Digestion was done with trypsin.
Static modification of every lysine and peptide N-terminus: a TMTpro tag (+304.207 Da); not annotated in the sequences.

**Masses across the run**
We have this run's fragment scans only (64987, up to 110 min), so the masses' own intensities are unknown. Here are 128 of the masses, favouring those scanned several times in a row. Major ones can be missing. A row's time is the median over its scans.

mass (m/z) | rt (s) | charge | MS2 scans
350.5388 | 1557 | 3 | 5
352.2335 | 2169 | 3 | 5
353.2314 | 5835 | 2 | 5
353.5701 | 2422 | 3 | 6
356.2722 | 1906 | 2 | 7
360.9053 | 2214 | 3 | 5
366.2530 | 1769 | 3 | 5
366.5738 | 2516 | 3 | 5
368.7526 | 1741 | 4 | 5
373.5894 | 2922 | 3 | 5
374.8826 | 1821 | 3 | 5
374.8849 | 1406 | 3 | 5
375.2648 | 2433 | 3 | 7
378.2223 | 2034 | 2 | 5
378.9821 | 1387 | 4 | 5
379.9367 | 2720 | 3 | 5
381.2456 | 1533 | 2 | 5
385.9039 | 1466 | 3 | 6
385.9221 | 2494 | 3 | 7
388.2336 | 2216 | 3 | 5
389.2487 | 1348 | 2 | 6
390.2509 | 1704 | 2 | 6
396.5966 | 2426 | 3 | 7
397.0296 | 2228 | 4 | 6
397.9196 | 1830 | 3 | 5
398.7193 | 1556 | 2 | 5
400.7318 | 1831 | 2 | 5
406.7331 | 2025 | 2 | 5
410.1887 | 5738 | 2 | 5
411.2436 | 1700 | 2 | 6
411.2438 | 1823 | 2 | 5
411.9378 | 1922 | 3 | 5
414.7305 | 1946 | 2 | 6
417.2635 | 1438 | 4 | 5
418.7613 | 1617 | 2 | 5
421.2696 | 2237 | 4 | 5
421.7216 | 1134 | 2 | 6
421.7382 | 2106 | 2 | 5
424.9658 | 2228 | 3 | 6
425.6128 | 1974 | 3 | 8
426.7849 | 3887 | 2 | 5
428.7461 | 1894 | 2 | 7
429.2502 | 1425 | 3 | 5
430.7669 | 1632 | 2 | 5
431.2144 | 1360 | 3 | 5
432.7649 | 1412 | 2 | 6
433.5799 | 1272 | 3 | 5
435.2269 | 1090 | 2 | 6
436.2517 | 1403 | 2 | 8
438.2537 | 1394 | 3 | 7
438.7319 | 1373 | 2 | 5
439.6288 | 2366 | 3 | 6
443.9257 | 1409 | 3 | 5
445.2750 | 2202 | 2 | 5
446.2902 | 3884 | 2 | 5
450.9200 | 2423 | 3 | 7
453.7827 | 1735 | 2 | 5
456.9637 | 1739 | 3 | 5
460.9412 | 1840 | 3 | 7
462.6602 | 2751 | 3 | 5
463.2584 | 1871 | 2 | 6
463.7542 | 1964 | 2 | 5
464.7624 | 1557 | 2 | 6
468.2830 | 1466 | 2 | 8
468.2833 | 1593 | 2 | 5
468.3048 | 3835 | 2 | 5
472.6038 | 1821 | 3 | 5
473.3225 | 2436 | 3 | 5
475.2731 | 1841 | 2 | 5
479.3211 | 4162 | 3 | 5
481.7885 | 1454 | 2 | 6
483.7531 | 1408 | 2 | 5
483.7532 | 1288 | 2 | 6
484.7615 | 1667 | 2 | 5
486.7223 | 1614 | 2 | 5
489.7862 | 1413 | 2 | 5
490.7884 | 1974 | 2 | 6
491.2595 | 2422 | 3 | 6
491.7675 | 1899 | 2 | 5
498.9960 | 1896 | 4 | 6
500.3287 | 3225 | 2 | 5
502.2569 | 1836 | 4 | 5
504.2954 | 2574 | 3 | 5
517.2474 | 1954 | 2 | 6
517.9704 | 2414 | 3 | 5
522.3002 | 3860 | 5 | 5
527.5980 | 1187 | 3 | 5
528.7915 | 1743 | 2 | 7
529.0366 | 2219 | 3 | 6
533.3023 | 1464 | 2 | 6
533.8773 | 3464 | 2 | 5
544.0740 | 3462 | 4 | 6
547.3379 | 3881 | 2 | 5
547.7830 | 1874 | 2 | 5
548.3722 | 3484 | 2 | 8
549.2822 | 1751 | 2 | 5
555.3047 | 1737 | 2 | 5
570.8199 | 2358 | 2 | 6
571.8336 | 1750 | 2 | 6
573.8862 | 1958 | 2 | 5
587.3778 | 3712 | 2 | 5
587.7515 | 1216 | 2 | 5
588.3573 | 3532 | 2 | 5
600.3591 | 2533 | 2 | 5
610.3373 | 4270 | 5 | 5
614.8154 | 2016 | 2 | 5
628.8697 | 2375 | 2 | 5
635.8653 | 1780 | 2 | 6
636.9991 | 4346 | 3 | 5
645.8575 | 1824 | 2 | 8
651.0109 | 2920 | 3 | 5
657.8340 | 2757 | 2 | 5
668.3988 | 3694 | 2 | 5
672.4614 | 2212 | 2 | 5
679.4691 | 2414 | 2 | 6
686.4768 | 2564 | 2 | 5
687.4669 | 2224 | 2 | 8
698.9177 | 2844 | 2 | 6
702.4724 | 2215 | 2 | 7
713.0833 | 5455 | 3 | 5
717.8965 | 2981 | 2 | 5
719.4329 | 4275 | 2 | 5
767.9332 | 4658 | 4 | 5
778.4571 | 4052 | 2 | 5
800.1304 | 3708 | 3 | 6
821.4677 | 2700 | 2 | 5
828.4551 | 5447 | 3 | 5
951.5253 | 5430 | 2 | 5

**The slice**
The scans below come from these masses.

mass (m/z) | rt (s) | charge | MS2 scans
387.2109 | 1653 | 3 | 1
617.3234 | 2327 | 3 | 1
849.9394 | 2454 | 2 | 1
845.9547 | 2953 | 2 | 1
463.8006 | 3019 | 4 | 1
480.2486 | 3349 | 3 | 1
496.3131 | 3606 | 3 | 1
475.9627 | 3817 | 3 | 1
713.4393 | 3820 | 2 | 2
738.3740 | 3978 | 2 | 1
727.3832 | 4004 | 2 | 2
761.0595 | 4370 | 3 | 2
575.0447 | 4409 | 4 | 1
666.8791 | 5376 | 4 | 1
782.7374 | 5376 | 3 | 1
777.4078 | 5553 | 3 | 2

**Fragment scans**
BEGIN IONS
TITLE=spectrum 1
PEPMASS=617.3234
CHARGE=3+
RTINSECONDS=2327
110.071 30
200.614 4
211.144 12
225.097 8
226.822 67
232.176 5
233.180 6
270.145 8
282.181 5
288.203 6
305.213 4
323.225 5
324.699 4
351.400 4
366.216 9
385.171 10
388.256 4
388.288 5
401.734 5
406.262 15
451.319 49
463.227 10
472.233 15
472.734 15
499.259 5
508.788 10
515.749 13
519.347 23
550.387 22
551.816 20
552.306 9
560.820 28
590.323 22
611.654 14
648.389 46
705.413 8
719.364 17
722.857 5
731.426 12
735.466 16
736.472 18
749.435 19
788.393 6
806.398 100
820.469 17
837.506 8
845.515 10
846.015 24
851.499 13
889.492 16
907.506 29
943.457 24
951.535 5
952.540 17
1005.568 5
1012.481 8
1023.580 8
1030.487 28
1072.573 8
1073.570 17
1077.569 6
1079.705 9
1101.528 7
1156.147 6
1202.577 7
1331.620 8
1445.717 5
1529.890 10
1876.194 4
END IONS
Peptide: TLETASHSENSTLR 0.99
Interpreted peaks: 288.203 y2+ +LR, 590.323 y5+ +NST, 719.364 y6+ +E, 806.398 y7+ +S, 943.457 y8+ +H, 472.233 y8++, 1030.487 y9+ +S, 515.749 y9++, 1101.528 y10+ +A, 1202.577 y11+ +T, 1331.620 y12+ +E, 722.857 y13++ +L, 406.262 b1+ +T, 519.347 b2+ +L, 648.389 b3+ +E, 749.435 b4+ +T, 820.469 b5+ +A, 907.506 b6+ +S, 788.393 y7-H2O+, 463.227 y8-H2O++, 1012.481 y9-H2O+, 731.426 b4-H2O+, 889.492 b6-H2O+, 611.654 prec-NH3+++, 225.097 internal SH, 110.071 H immonium, 305.213 whole tag, 472.734 y8++ isotope

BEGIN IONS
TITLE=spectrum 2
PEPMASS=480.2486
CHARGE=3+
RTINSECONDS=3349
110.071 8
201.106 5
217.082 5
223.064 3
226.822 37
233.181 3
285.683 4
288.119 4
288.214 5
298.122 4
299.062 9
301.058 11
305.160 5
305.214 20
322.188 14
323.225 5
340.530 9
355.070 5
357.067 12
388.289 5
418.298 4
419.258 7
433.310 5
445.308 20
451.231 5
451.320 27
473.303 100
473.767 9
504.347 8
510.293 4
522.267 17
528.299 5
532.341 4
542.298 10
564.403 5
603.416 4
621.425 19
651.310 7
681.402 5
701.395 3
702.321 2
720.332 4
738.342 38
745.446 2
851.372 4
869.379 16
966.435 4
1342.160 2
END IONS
Peptide: PAPMSEAEFR 0.99
Interpreted peaks: 322.188 y2+ +FR, 451.231 y3+ +E, 522.267 y4+ +A, 651.310 y5+ +E, 738.342 y6+ +S, 869.379 y7+ +M, 966.435 y8+ +P, 473.303 b2+ +PA, 701.395 b4+ +PM, 305.160 y2-NH3+, 720.332 y6-H2O+, 851.372 y7-H2O+, 445.308 a2+, 217.082 internal SE, 288.119 internal SEA, 305.214 whole tag

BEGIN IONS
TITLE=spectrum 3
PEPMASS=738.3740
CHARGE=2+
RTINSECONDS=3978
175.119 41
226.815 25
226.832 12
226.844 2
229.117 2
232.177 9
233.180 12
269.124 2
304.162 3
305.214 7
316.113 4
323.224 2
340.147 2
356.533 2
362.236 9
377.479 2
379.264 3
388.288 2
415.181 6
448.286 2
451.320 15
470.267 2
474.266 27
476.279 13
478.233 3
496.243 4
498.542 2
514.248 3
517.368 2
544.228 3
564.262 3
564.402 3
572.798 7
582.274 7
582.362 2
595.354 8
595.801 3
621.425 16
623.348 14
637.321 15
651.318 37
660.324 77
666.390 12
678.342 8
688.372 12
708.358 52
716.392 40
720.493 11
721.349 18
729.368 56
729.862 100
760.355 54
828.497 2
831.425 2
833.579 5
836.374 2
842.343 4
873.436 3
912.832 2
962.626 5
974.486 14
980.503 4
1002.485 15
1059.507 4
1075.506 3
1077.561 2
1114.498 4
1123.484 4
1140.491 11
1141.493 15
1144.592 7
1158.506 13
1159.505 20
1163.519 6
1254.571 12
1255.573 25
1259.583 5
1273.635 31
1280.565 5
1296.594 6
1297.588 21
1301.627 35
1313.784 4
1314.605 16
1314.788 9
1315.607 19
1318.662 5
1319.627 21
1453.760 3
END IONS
Peptide: GNFDLEGLER, carrying a sodium ion in place of a proton (+21.982 Da) at an undetermined site 0.90
Interpreted peaks: 175.119 y1+ +R, 304.162 y2+ +E, 474.266 y4+ +GL, 716.392 y6+ +LE, 362.236 b1+ +G, 476.279 b2+ +N, 623.348 b3+ +F, 760.355 b4+ +D[Cation:Na], 873.436 b5+ +L, 1002.485 b6+ +E, 1059.507 b7+ +G, 1301.627 b9+ +LE, 836.374 y7-NH3+, 448.286 a2+, 595.354 a3+, 974.486 a6+, 1273.635 a9+, 729.368 prec-H2O++, 729.862 prec-NH3++, 305.214 whole tag

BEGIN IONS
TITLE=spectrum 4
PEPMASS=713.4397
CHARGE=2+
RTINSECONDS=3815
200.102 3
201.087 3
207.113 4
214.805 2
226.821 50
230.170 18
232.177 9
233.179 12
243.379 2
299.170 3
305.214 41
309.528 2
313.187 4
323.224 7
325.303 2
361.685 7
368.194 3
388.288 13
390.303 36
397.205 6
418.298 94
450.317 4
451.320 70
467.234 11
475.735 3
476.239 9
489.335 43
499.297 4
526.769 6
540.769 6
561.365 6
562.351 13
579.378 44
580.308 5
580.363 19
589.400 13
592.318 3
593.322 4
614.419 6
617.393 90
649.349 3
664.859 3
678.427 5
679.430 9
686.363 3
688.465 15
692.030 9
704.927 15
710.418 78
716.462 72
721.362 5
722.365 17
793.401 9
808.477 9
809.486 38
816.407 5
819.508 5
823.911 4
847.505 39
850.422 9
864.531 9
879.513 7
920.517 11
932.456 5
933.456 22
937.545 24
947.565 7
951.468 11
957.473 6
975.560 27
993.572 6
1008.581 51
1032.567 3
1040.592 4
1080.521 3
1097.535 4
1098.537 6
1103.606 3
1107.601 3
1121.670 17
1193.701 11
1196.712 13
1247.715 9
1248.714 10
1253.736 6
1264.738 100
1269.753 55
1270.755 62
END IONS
Peptide: LAQVMQK 0.99
Interpreted peaks: 451.320 y1+ +K, 579.378 y2+ +Q, 710.418 y3+ +M, 809.486 y4+ +V, 937.545 y5+ +Q, 1008.581 y6+ +A, 418.298 b1+ +L, 489.335 b2+ +A, 617.393 b3+ +Q, 716.462 b4+ +V, 847.505 b5+ +M, 975.560 b6+ +Q, 561.365 y2-H2O+, 562.351 y2-NH3+, 920.517 y5-NH3+, 390.303 a1+, 589.400 a3+, 688.465 a4+, 819.508 a5+, 947.565 a6+, 704.927 prec-NH3++, 200.102 internal AQ, 299.170 internal AQV, 305.214 whole tag
Looks chimeric with: SSNEAGTFYAEVEK/3 at m/z 714.04, with 580.363 y2+, 593.322 b3+, 679.430 y3+, 722.365 b4+, 793.401 b5+, 808.477 y4+, 850.422 b6+, 879.513 y5+, 951.468 b7+, 1098.537 b8+

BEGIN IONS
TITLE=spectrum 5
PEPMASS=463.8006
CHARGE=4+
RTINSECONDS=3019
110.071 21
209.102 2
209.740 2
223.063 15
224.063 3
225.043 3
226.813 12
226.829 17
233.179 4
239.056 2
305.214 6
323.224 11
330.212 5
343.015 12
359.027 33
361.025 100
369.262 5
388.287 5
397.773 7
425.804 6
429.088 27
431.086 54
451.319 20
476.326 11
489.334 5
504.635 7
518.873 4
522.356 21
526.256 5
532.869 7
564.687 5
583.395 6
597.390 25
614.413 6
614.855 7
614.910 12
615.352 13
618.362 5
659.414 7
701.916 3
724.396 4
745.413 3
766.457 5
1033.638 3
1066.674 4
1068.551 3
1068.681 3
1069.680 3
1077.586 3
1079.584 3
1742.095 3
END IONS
Peptide: KLTLEHAK 0.99
Interpreted peaks: 451.319 y1+ +K, 522.356 y2+ +A, 659.414 y3+ +H, 330.212 y3++, 369.262 b1++ +K, 425.804 b2++ +L, 476.326 b3++ +T, 532.869 b4++ +L, 597.390 b5++ +E, 110.071 H immonium, 305.214 whole tag

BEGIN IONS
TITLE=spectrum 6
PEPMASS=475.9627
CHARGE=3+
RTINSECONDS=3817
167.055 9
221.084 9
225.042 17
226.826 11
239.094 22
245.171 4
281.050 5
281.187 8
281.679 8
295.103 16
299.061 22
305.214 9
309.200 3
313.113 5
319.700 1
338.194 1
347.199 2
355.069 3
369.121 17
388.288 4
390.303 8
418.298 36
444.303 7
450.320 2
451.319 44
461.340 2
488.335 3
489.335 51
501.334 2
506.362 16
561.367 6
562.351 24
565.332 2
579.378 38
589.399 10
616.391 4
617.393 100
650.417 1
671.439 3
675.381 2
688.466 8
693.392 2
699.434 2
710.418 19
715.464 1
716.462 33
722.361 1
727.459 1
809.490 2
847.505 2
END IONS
The same neutral mass as scan 4, in a different charge state and at about the same time. Recurring here: that scan's b2+, b3+, b4+, b5+, y1+, y2+, y3+ and y4+.
Peptide: LAQVMQK 0.99
Interpreted peaks: 451.319 y1+ +K, 579.378 y2+ +Q, 710.418 y3+ +M, 809.490 y4+ +V, 418.298 b1+ +L, 489.335 b2+ +A, 617.393 b3+ +Q, 716.462 b4+ +V, 847.505 b5+ +M, 561.367 y2-H2O+, 562.351 y2-NH3+, 281.679 y2-NH3++, 693.392 y3-NH3+, 347.199 y3-NH3++, 699.434 b4-NH3+, 390.303 a1+, 461.340 a2+, 589.399 a3+, 688.466 a4+, 305.214 whole tag

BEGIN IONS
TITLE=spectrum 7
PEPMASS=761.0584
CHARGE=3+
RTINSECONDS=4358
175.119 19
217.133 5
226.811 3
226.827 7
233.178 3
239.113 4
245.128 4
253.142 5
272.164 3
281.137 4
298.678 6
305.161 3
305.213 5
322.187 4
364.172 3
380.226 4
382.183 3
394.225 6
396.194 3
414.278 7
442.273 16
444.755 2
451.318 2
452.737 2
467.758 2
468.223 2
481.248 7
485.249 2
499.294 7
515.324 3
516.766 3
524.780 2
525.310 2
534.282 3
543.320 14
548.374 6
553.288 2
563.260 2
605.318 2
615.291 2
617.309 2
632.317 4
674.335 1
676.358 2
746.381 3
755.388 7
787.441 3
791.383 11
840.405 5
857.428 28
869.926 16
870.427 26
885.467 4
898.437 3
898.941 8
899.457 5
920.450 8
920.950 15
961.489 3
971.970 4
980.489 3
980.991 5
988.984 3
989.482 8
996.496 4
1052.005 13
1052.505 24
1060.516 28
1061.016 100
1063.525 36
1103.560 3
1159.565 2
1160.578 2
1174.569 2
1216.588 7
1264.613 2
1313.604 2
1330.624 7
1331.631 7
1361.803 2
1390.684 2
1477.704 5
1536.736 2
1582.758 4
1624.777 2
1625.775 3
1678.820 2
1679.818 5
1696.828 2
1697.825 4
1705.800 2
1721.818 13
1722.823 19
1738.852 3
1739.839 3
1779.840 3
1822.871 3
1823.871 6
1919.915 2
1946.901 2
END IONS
Peptide: HTPFFNGYRPQFYFR 0.99
Interpreted peaks: 175.119 y1+ +R, 322.187 y2+ +F, 485.249 y3+ +Y, 632.317 y4+ +F, 857.428 y6+ +PQ, 617.309 y9++ +GYR, 674.335 y10++ +N, 1738.852 y13+ +PFF, 869.926 y13++, 920.450 y14++ +T, 442.273 b1+ +H, 543.320 b2+ +T, 272.164 b2++, 787.441 b4+ +PF, 394.225 b4++, 467.758 b5++ +F, 524.780 b6++ +N, 553.288 b7++ +G, 980.489 b13++, 305.161 y2-NH3+, 468.223 y3-NH3+, 615.291 y4-NH3+, 840.405 y6-NH3+, 996.496 y7-NH3+, 1159.565 y8-NH3+, 1216.588 y9-NH3+, 1330.624 y10-NH3+, 1477.704 y11-NH3+, 1624.777 y12-NH3+, 1721.818 y13-NH3+, 1822.871 y14-NH3+, 525.310 b2-H2O+, 971.970 b13-NH3++, 414.278 a1+, 515.324 a2+, 755.388 prec-NH3+++, 563.260 internal PFFNG, 305.213 whole tag, 870.427 y13++ isotope, 920.950 y14++ isotope, 980.991 b13++ isotope, 1331.631 y10-NH3+ isotope, 1625.775 y12-NH3+ isotope, 1722.823 y13-NH3+ isotope, 1823.871 y14-NH3+ isotope

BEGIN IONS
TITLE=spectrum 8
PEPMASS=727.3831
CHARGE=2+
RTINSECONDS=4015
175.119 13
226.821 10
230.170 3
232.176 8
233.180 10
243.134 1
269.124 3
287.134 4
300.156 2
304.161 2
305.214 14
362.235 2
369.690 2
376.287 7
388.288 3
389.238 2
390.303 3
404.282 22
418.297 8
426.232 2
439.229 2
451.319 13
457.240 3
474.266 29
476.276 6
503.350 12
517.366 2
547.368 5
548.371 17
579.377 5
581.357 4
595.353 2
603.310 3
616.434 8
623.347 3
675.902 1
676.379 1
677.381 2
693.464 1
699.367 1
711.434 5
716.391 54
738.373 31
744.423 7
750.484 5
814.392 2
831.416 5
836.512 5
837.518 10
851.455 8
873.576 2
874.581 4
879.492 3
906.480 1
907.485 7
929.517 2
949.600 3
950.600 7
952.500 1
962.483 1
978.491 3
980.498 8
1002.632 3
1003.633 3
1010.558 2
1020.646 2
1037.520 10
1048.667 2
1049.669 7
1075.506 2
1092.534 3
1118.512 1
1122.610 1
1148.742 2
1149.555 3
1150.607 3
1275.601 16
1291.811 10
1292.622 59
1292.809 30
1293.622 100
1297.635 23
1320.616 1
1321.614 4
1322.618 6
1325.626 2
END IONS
Against scan 3, this peptide measures about 21.98 Da lighter. Recurring here: that scan's b1+, b2+, b3+, y1+, y2+, y4+ and y6+. Shifted by that mass: that scan's b4+ to 738.373, b5+ to 851.455, b6+ to 980.498, b7+ to 1037.520.
Peptide: GNFDLEGLER 0.99
Interpreted peaks: 175.119 y1+ +R, 304.161 y2+ +E, 474.266 y4+ +GL, 603.310 y5+ +E, 716.391 y6+ +L, 831.416 y7+ +D, 978.491 y8+ +F, 1092.534 y9+ +N, 362.235 b1+ +G, 476.276 b2+ +N, 623.347 b3+ +F, 738.373 b4+ +D, 851.455 b5+ +L, 980.498 b6+ +E, 1037.520 b7+ +G, 1150.607 b8+ +L, 287.134 y2-NH3+, 457.240 y4-NH3+, 699.367 y6-NH3+, 814.392 y7-NH3+, 1075.506 y9-NH3+, 962.483 b6-H2O+, 595.353 a3+, 952.500 a6+, 1122.610 a8+, 300.156 internal LEG, 305.214 whole tag

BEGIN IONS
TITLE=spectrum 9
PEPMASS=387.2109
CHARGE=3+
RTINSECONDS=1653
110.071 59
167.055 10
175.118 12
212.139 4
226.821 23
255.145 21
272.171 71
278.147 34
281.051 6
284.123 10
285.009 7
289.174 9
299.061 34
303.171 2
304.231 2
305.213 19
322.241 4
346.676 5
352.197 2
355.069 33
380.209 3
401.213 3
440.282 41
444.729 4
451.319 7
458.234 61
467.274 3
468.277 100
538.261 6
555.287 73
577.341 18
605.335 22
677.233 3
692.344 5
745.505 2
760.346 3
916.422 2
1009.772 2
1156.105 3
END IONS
Peptide: YHPGEPR 0.99
Interpreted peaks: 175.118 y1+ +R, 272.171 y2+ +P, 401.213 y3+ +E, 458.234 y4+ +G, 555.287 y5+ +P, 278.147 y5++, 692.344 y6+ +H, 346.676 y6++, 468.277 b1+ +Y, 605.335 b2+ +H, 303.171 b2++, 380.209 b4++ +PG, 444.729 b5++ +E, 255.145 y2-NH3+, 538.261 y5-NH3+, 440.282 a1+, 577.341 a2+, 284.123 internal PGE, 110.071 H immonium, 305.213 whole tag

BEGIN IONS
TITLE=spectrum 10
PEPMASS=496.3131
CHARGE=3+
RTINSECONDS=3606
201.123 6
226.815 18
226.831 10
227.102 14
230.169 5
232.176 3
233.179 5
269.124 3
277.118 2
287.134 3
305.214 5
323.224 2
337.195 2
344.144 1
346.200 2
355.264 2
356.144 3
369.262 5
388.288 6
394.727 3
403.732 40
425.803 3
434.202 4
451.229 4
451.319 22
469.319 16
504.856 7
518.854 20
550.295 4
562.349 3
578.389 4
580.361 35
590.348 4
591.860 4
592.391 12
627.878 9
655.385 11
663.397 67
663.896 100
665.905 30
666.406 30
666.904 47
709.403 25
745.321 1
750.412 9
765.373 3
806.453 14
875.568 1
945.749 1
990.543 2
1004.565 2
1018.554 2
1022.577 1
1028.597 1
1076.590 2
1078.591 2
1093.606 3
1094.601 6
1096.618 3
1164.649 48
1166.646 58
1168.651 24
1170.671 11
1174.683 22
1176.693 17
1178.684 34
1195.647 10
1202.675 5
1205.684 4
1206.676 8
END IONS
Peptide: KLSVFER 0.90
Interpreted peaks: 451.229 y3+ +FER, 550.295 y4+ +V, 750.412 y6+ +LS, 369.262 b1++ +K, 425.803 b2++ +L, 469.319 b3++ +S, 518.854 b4++ +V, 592.391 b5++ +F, 287.134 y2-NH3+, 434.202 y3-NH3+, 305.214 whole tag

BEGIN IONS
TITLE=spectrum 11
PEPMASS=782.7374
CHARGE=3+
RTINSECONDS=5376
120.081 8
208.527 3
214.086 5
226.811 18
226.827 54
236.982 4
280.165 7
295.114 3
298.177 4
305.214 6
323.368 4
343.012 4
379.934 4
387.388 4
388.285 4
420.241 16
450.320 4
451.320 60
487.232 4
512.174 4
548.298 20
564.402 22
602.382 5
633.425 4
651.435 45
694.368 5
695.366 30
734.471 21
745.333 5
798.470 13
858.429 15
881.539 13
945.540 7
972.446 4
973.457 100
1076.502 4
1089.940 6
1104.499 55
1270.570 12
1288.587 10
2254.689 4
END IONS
Peptide: DQFYDMPSLFM[Oxidation]SLK 0.99
Interpreted peaks: 451.320 y1+ +K, 564.402 y2+ +L, 651.435 y3+ +S, 798.470 y4+ +M[Oxidation], 945.540 y5+ +F, 420.241 b1+ +D, 548.298 b2+ +Q, 695.366 b3+ +F, 858.429 b4+ +Y, 973.457 b5+ +D, 1104.499 b6+ +M, 1288.587 b8+ +PS, 633.425 y3-H2O+, 734.471 y4-CH4SO+, 881.539 y5-CH4SO+, 1270.570 b8-H2O+, 1076.502 a6+, 280.165 internal PSL-H2O, 298.177 internal PSL, 120.081 F immonium, 305.214 whole tag

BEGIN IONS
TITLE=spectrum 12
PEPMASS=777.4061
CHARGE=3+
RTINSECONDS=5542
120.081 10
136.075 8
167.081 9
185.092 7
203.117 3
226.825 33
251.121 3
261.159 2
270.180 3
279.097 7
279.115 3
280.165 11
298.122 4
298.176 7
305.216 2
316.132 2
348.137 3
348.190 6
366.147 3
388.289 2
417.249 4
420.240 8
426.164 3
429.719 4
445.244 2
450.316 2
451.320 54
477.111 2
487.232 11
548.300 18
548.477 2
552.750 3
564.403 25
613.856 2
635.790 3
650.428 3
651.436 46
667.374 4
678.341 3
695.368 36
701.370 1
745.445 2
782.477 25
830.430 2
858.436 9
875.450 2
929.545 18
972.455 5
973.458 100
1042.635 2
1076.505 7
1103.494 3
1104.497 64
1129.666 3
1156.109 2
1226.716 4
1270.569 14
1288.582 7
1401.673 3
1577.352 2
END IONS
Against scan 11, this peptide measures about 15.99 Da lighter. Shared peaks include that scan's b3+, b4+, b5+, b6+, b8+, y1+, y2+ and y3+. Moved by the same mass: scan 11's y4+ to 782.477, y5+ to 929.545.
Peptide: DQFYDMPSLFMSLK 0.99
Interpreted peaks: 451.320 y1+ +K, 564.403 y2+ +L, 651.436 y3+ +S, 782.477 y4+ +M, 929.545 y5+ +F, 1042.635 y6+ +L, 1129.666 y7+ +S, 1226.716 y8+ +P, 613.856 y8++, 420.240 b1+ +D, 548.300 b2+ +Q, 695.368 b3+ +F, 858.436 b4+ +Y, 973.458 b5+ +D, 1104.497 b6+ +M, 1288.582 b8+ +PS, 1401.673 b9+ +L, 678.341 b3-NH3+, 1270.569 b8-H2O+, 667.374 a3+, 1076.505 a6+, 167.081 internal PS-H2O, 185.092 internal PS, 251.121 internal FM-CO, 261.159 internal LF, 279.097 internal YD, 279.115 internal FM, 280.165 internal PSL-H2O, 298.122 internal MPS-H2O, 298.176 internal PSL, 316.132 internal MPS, 348.137 internal FMS-H2O, 348.190 internal SLF, 366.147 internal FMS, 426.164 internal FYD, 445.244 internal PSLF, 120.081 F immonium, 136.075 Y immonium, 305.216 whole tag

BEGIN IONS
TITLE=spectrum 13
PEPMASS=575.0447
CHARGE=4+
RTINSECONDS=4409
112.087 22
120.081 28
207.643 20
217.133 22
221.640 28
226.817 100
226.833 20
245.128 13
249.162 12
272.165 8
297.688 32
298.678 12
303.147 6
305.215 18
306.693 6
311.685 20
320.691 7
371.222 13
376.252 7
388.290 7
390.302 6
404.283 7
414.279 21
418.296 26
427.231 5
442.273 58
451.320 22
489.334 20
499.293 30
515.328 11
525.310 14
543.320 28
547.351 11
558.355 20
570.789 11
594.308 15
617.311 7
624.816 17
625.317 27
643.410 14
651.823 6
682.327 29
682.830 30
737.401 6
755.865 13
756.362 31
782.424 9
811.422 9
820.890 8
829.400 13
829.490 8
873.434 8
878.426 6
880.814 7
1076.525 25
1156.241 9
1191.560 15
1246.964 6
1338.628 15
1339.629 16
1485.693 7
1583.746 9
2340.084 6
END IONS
Against scan 7, the neutral mass is about 16.00 Da heavier. The peaks in common include that scan's b1+, b2+ and b2++. Shifted by that mass, divided by the ion's charge: that scan's y6+ to 873.434, y10++ to 682.327.
Peptide: HTPFFNGYRP[Oxidation]QFYFR 0.65
Interpreted peaks: 873.434 y6+, 682.327 y10++, 755.865 y11++ +F, 829.400 y12++ +F, 442.273 b1+ +H, 221.640 b1++, 543.320 b2+ +T, 272.165 b2++, 320.691 b3++ +P, 820.890 y12-NH3++, 525.310 b2-H2O+, 311.685 b3-H2O++, 414.279 a1+, 515.328 a2+, 570.789 prec-NH3++++, 112.087 R-NH3 immonium, 120.081 F immonium, 305.215 whole tag, 682.830 y10++ isotope

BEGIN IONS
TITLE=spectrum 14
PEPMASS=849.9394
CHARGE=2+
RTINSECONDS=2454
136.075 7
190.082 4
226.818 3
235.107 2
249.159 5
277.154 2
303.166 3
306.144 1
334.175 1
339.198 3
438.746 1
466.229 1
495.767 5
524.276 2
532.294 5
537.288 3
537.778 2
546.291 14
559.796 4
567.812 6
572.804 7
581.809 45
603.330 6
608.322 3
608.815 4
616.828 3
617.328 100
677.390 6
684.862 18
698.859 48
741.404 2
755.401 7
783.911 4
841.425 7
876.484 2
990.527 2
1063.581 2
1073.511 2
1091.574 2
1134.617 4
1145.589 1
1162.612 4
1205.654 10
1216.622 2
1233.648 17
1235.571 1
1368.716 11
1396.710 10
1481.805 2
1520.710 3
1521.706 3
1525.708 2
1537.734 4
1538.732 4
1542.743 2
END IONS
Peptide: RTDAQNTAAYIGN 0.99
Interpreted peaks: 190.082 y2+ +GN, 303.166 y3+ +I, 466.229 y4+ +Y, 677.390 b3+ +RTD, 876.484 b5+ +AQ, 990.527 b6+ +N, 495.767 b6++, 1091.574 b7+ +T, 546.291 b7++, 1162.612 b8+ +A, 581.809 b8++, 1233.648 b9+ +A, 617.328 b9++, 1396.710 b10+ +Y, 698.859 b10++, 755.401 b11++ +I, 783.911 b12++ +G, 537.288 b7-H2O++, 537.778 b7-NH3++, 1145.589 b8-NH3+, 572.804 b8-H2O++, 1216.622 b9-NH3+, 608.322 b9-H2O++, 608.815 b9-NH3++, 1063.581 a7+, 1134.617 a8+, 1205.654 a9+, 1368.716 a10+, 841.425 prec-NH3++, 235.107 internal AY, 249.159 internal YI-CO, 277.154 internal YI, 306.144 internal AAY, 334.175 internal YIG, 136.075 Y immonium

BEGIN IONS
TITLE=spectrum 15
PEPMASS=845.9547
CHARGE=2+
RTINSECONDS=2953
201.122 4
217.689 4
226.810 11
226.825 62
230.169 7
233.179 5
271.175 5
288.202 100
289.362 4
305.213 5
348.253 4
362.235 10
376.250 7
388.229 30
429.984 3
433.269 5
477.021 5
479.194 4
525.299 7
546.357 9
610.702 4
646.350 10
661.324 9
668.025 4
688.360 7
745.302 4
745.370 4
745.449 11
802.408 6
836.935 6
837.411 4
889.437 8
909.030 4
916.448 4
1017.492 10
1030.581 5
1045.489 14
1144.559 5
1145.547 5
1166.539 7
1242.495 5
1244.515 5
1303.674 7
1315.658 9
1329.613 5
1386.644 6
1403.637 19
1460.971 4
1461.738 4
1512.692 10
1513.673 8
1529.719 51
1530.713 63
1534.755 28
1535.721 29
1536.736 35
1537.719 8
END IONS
Peptide: AGIQAVGEGTDVGGR 0.99
Interpreted peaks: 388.229 y4+, 661.324 y7+ +GTD, 1017.492 y11+, 1145.547 y12+ +Q, 1315.658 y14+ +GI, 376.250 b1+ +A, 433.269 b2+ +G, 546.357 b3+ +I, 745.449 b5+ +QA, 1030.581 b8+ +VGE, 1303.674 b11+ +GTD, 348.253 a1+, 305.213 whole tag
Looks chimeric with: GYYNGGEVGSDIR/2 at m/z 845.92, with 288.202 y2+, 525.299 b2+, 646.350 y6+, 688.360 b3+, 802.408 b4+, 889.437 y9+, 916.448 b6+, 1045.489 b7+, 1144.559 b8+, 1166.539 y11+, 1403.637 b11+

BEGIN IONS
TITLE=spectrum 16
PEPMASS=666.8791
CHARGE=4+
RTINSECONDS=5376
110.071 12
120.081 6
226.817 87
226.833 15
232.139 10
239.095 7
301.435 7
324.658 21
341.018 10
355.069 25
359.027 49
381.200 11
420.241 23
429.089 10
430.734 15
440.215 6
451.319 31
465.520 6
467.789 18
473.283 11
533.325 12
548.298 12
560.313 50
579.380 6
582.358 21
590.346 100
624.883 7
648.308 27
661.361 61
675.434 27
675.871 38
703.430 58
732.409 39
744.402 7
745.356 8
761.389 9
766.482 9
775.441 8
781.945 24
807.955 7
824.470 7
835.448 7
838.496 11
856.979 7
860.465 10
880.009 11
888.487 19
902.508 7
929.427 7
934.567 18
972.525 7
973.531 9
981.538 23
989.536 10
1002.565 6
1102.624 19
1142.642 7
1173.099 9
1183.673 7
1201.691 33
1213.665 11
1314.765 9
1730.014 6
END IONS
Peptide: DIGLPGVADAHIVLTNLTSQIGR 0.99
Interpreted peaks: 232.139 y2+ +GR, 473.283 y4+ +QI, 560.313 y5+ +S, 661.361 y6+ +T, 888.487 y8+ +NL, 989.536 y9+ +T, 1102.624 y10+ +L, 1201.691 y11+ +V, 1314.765 y12+ +I, 981.538 y19++, 420.241 b1+ +D, 533.325 b2+ +I, 590.346 b3+ +G, 703.430 b4+ +L, 1142.642 b9+, 1213.665 b10+ +A, 675.871 b11++ +H, 732.409 b12++ +I, 781.945 b13++ +V, 838.496 b14++ +L, 1002.565 b17++ +TNL, 1183.673 y11-H2O+, 880.009 b15-H2O++, 675.434 a4+, 440.215 internal PGVAD, 110.071 H immonium

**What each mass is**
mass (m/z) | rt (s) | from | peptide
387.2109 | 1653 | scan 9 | YHPGEPR
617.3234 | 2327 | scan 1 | TLETASHSENSTLR
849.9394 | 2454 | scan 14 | RTDAQNTAAYIGN
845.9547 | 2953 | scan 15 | AGIQAVGEGTDVGGR
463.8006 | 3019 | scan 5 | KLTLEHAK
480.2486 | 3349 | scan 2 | PAPMSEAEFR
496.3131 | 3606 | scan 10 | KLSVFER
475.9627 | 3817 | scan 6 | LAQVMQK
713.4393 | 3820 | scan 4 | LAQVMQK
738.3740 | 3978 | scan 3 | GNFDLEGLER + a sodium ion in place of a proton (+21.982 Da) (site open)
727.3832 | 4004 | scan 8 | GNFDLEGLER
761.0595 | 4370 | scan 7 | HTPFFNGYRPQFYFR
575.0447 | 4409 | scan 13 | HTPFFNGYRP[Oxidation]QFYFR (uncertain)
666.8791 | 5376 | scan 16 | DIGLPGVADAHIVLTNLTSQIGR
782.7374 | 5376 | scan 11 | DQFYDMPSLFM[Oxidation]SLK
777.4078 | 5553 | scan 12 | DQFYDMPSLFMSLK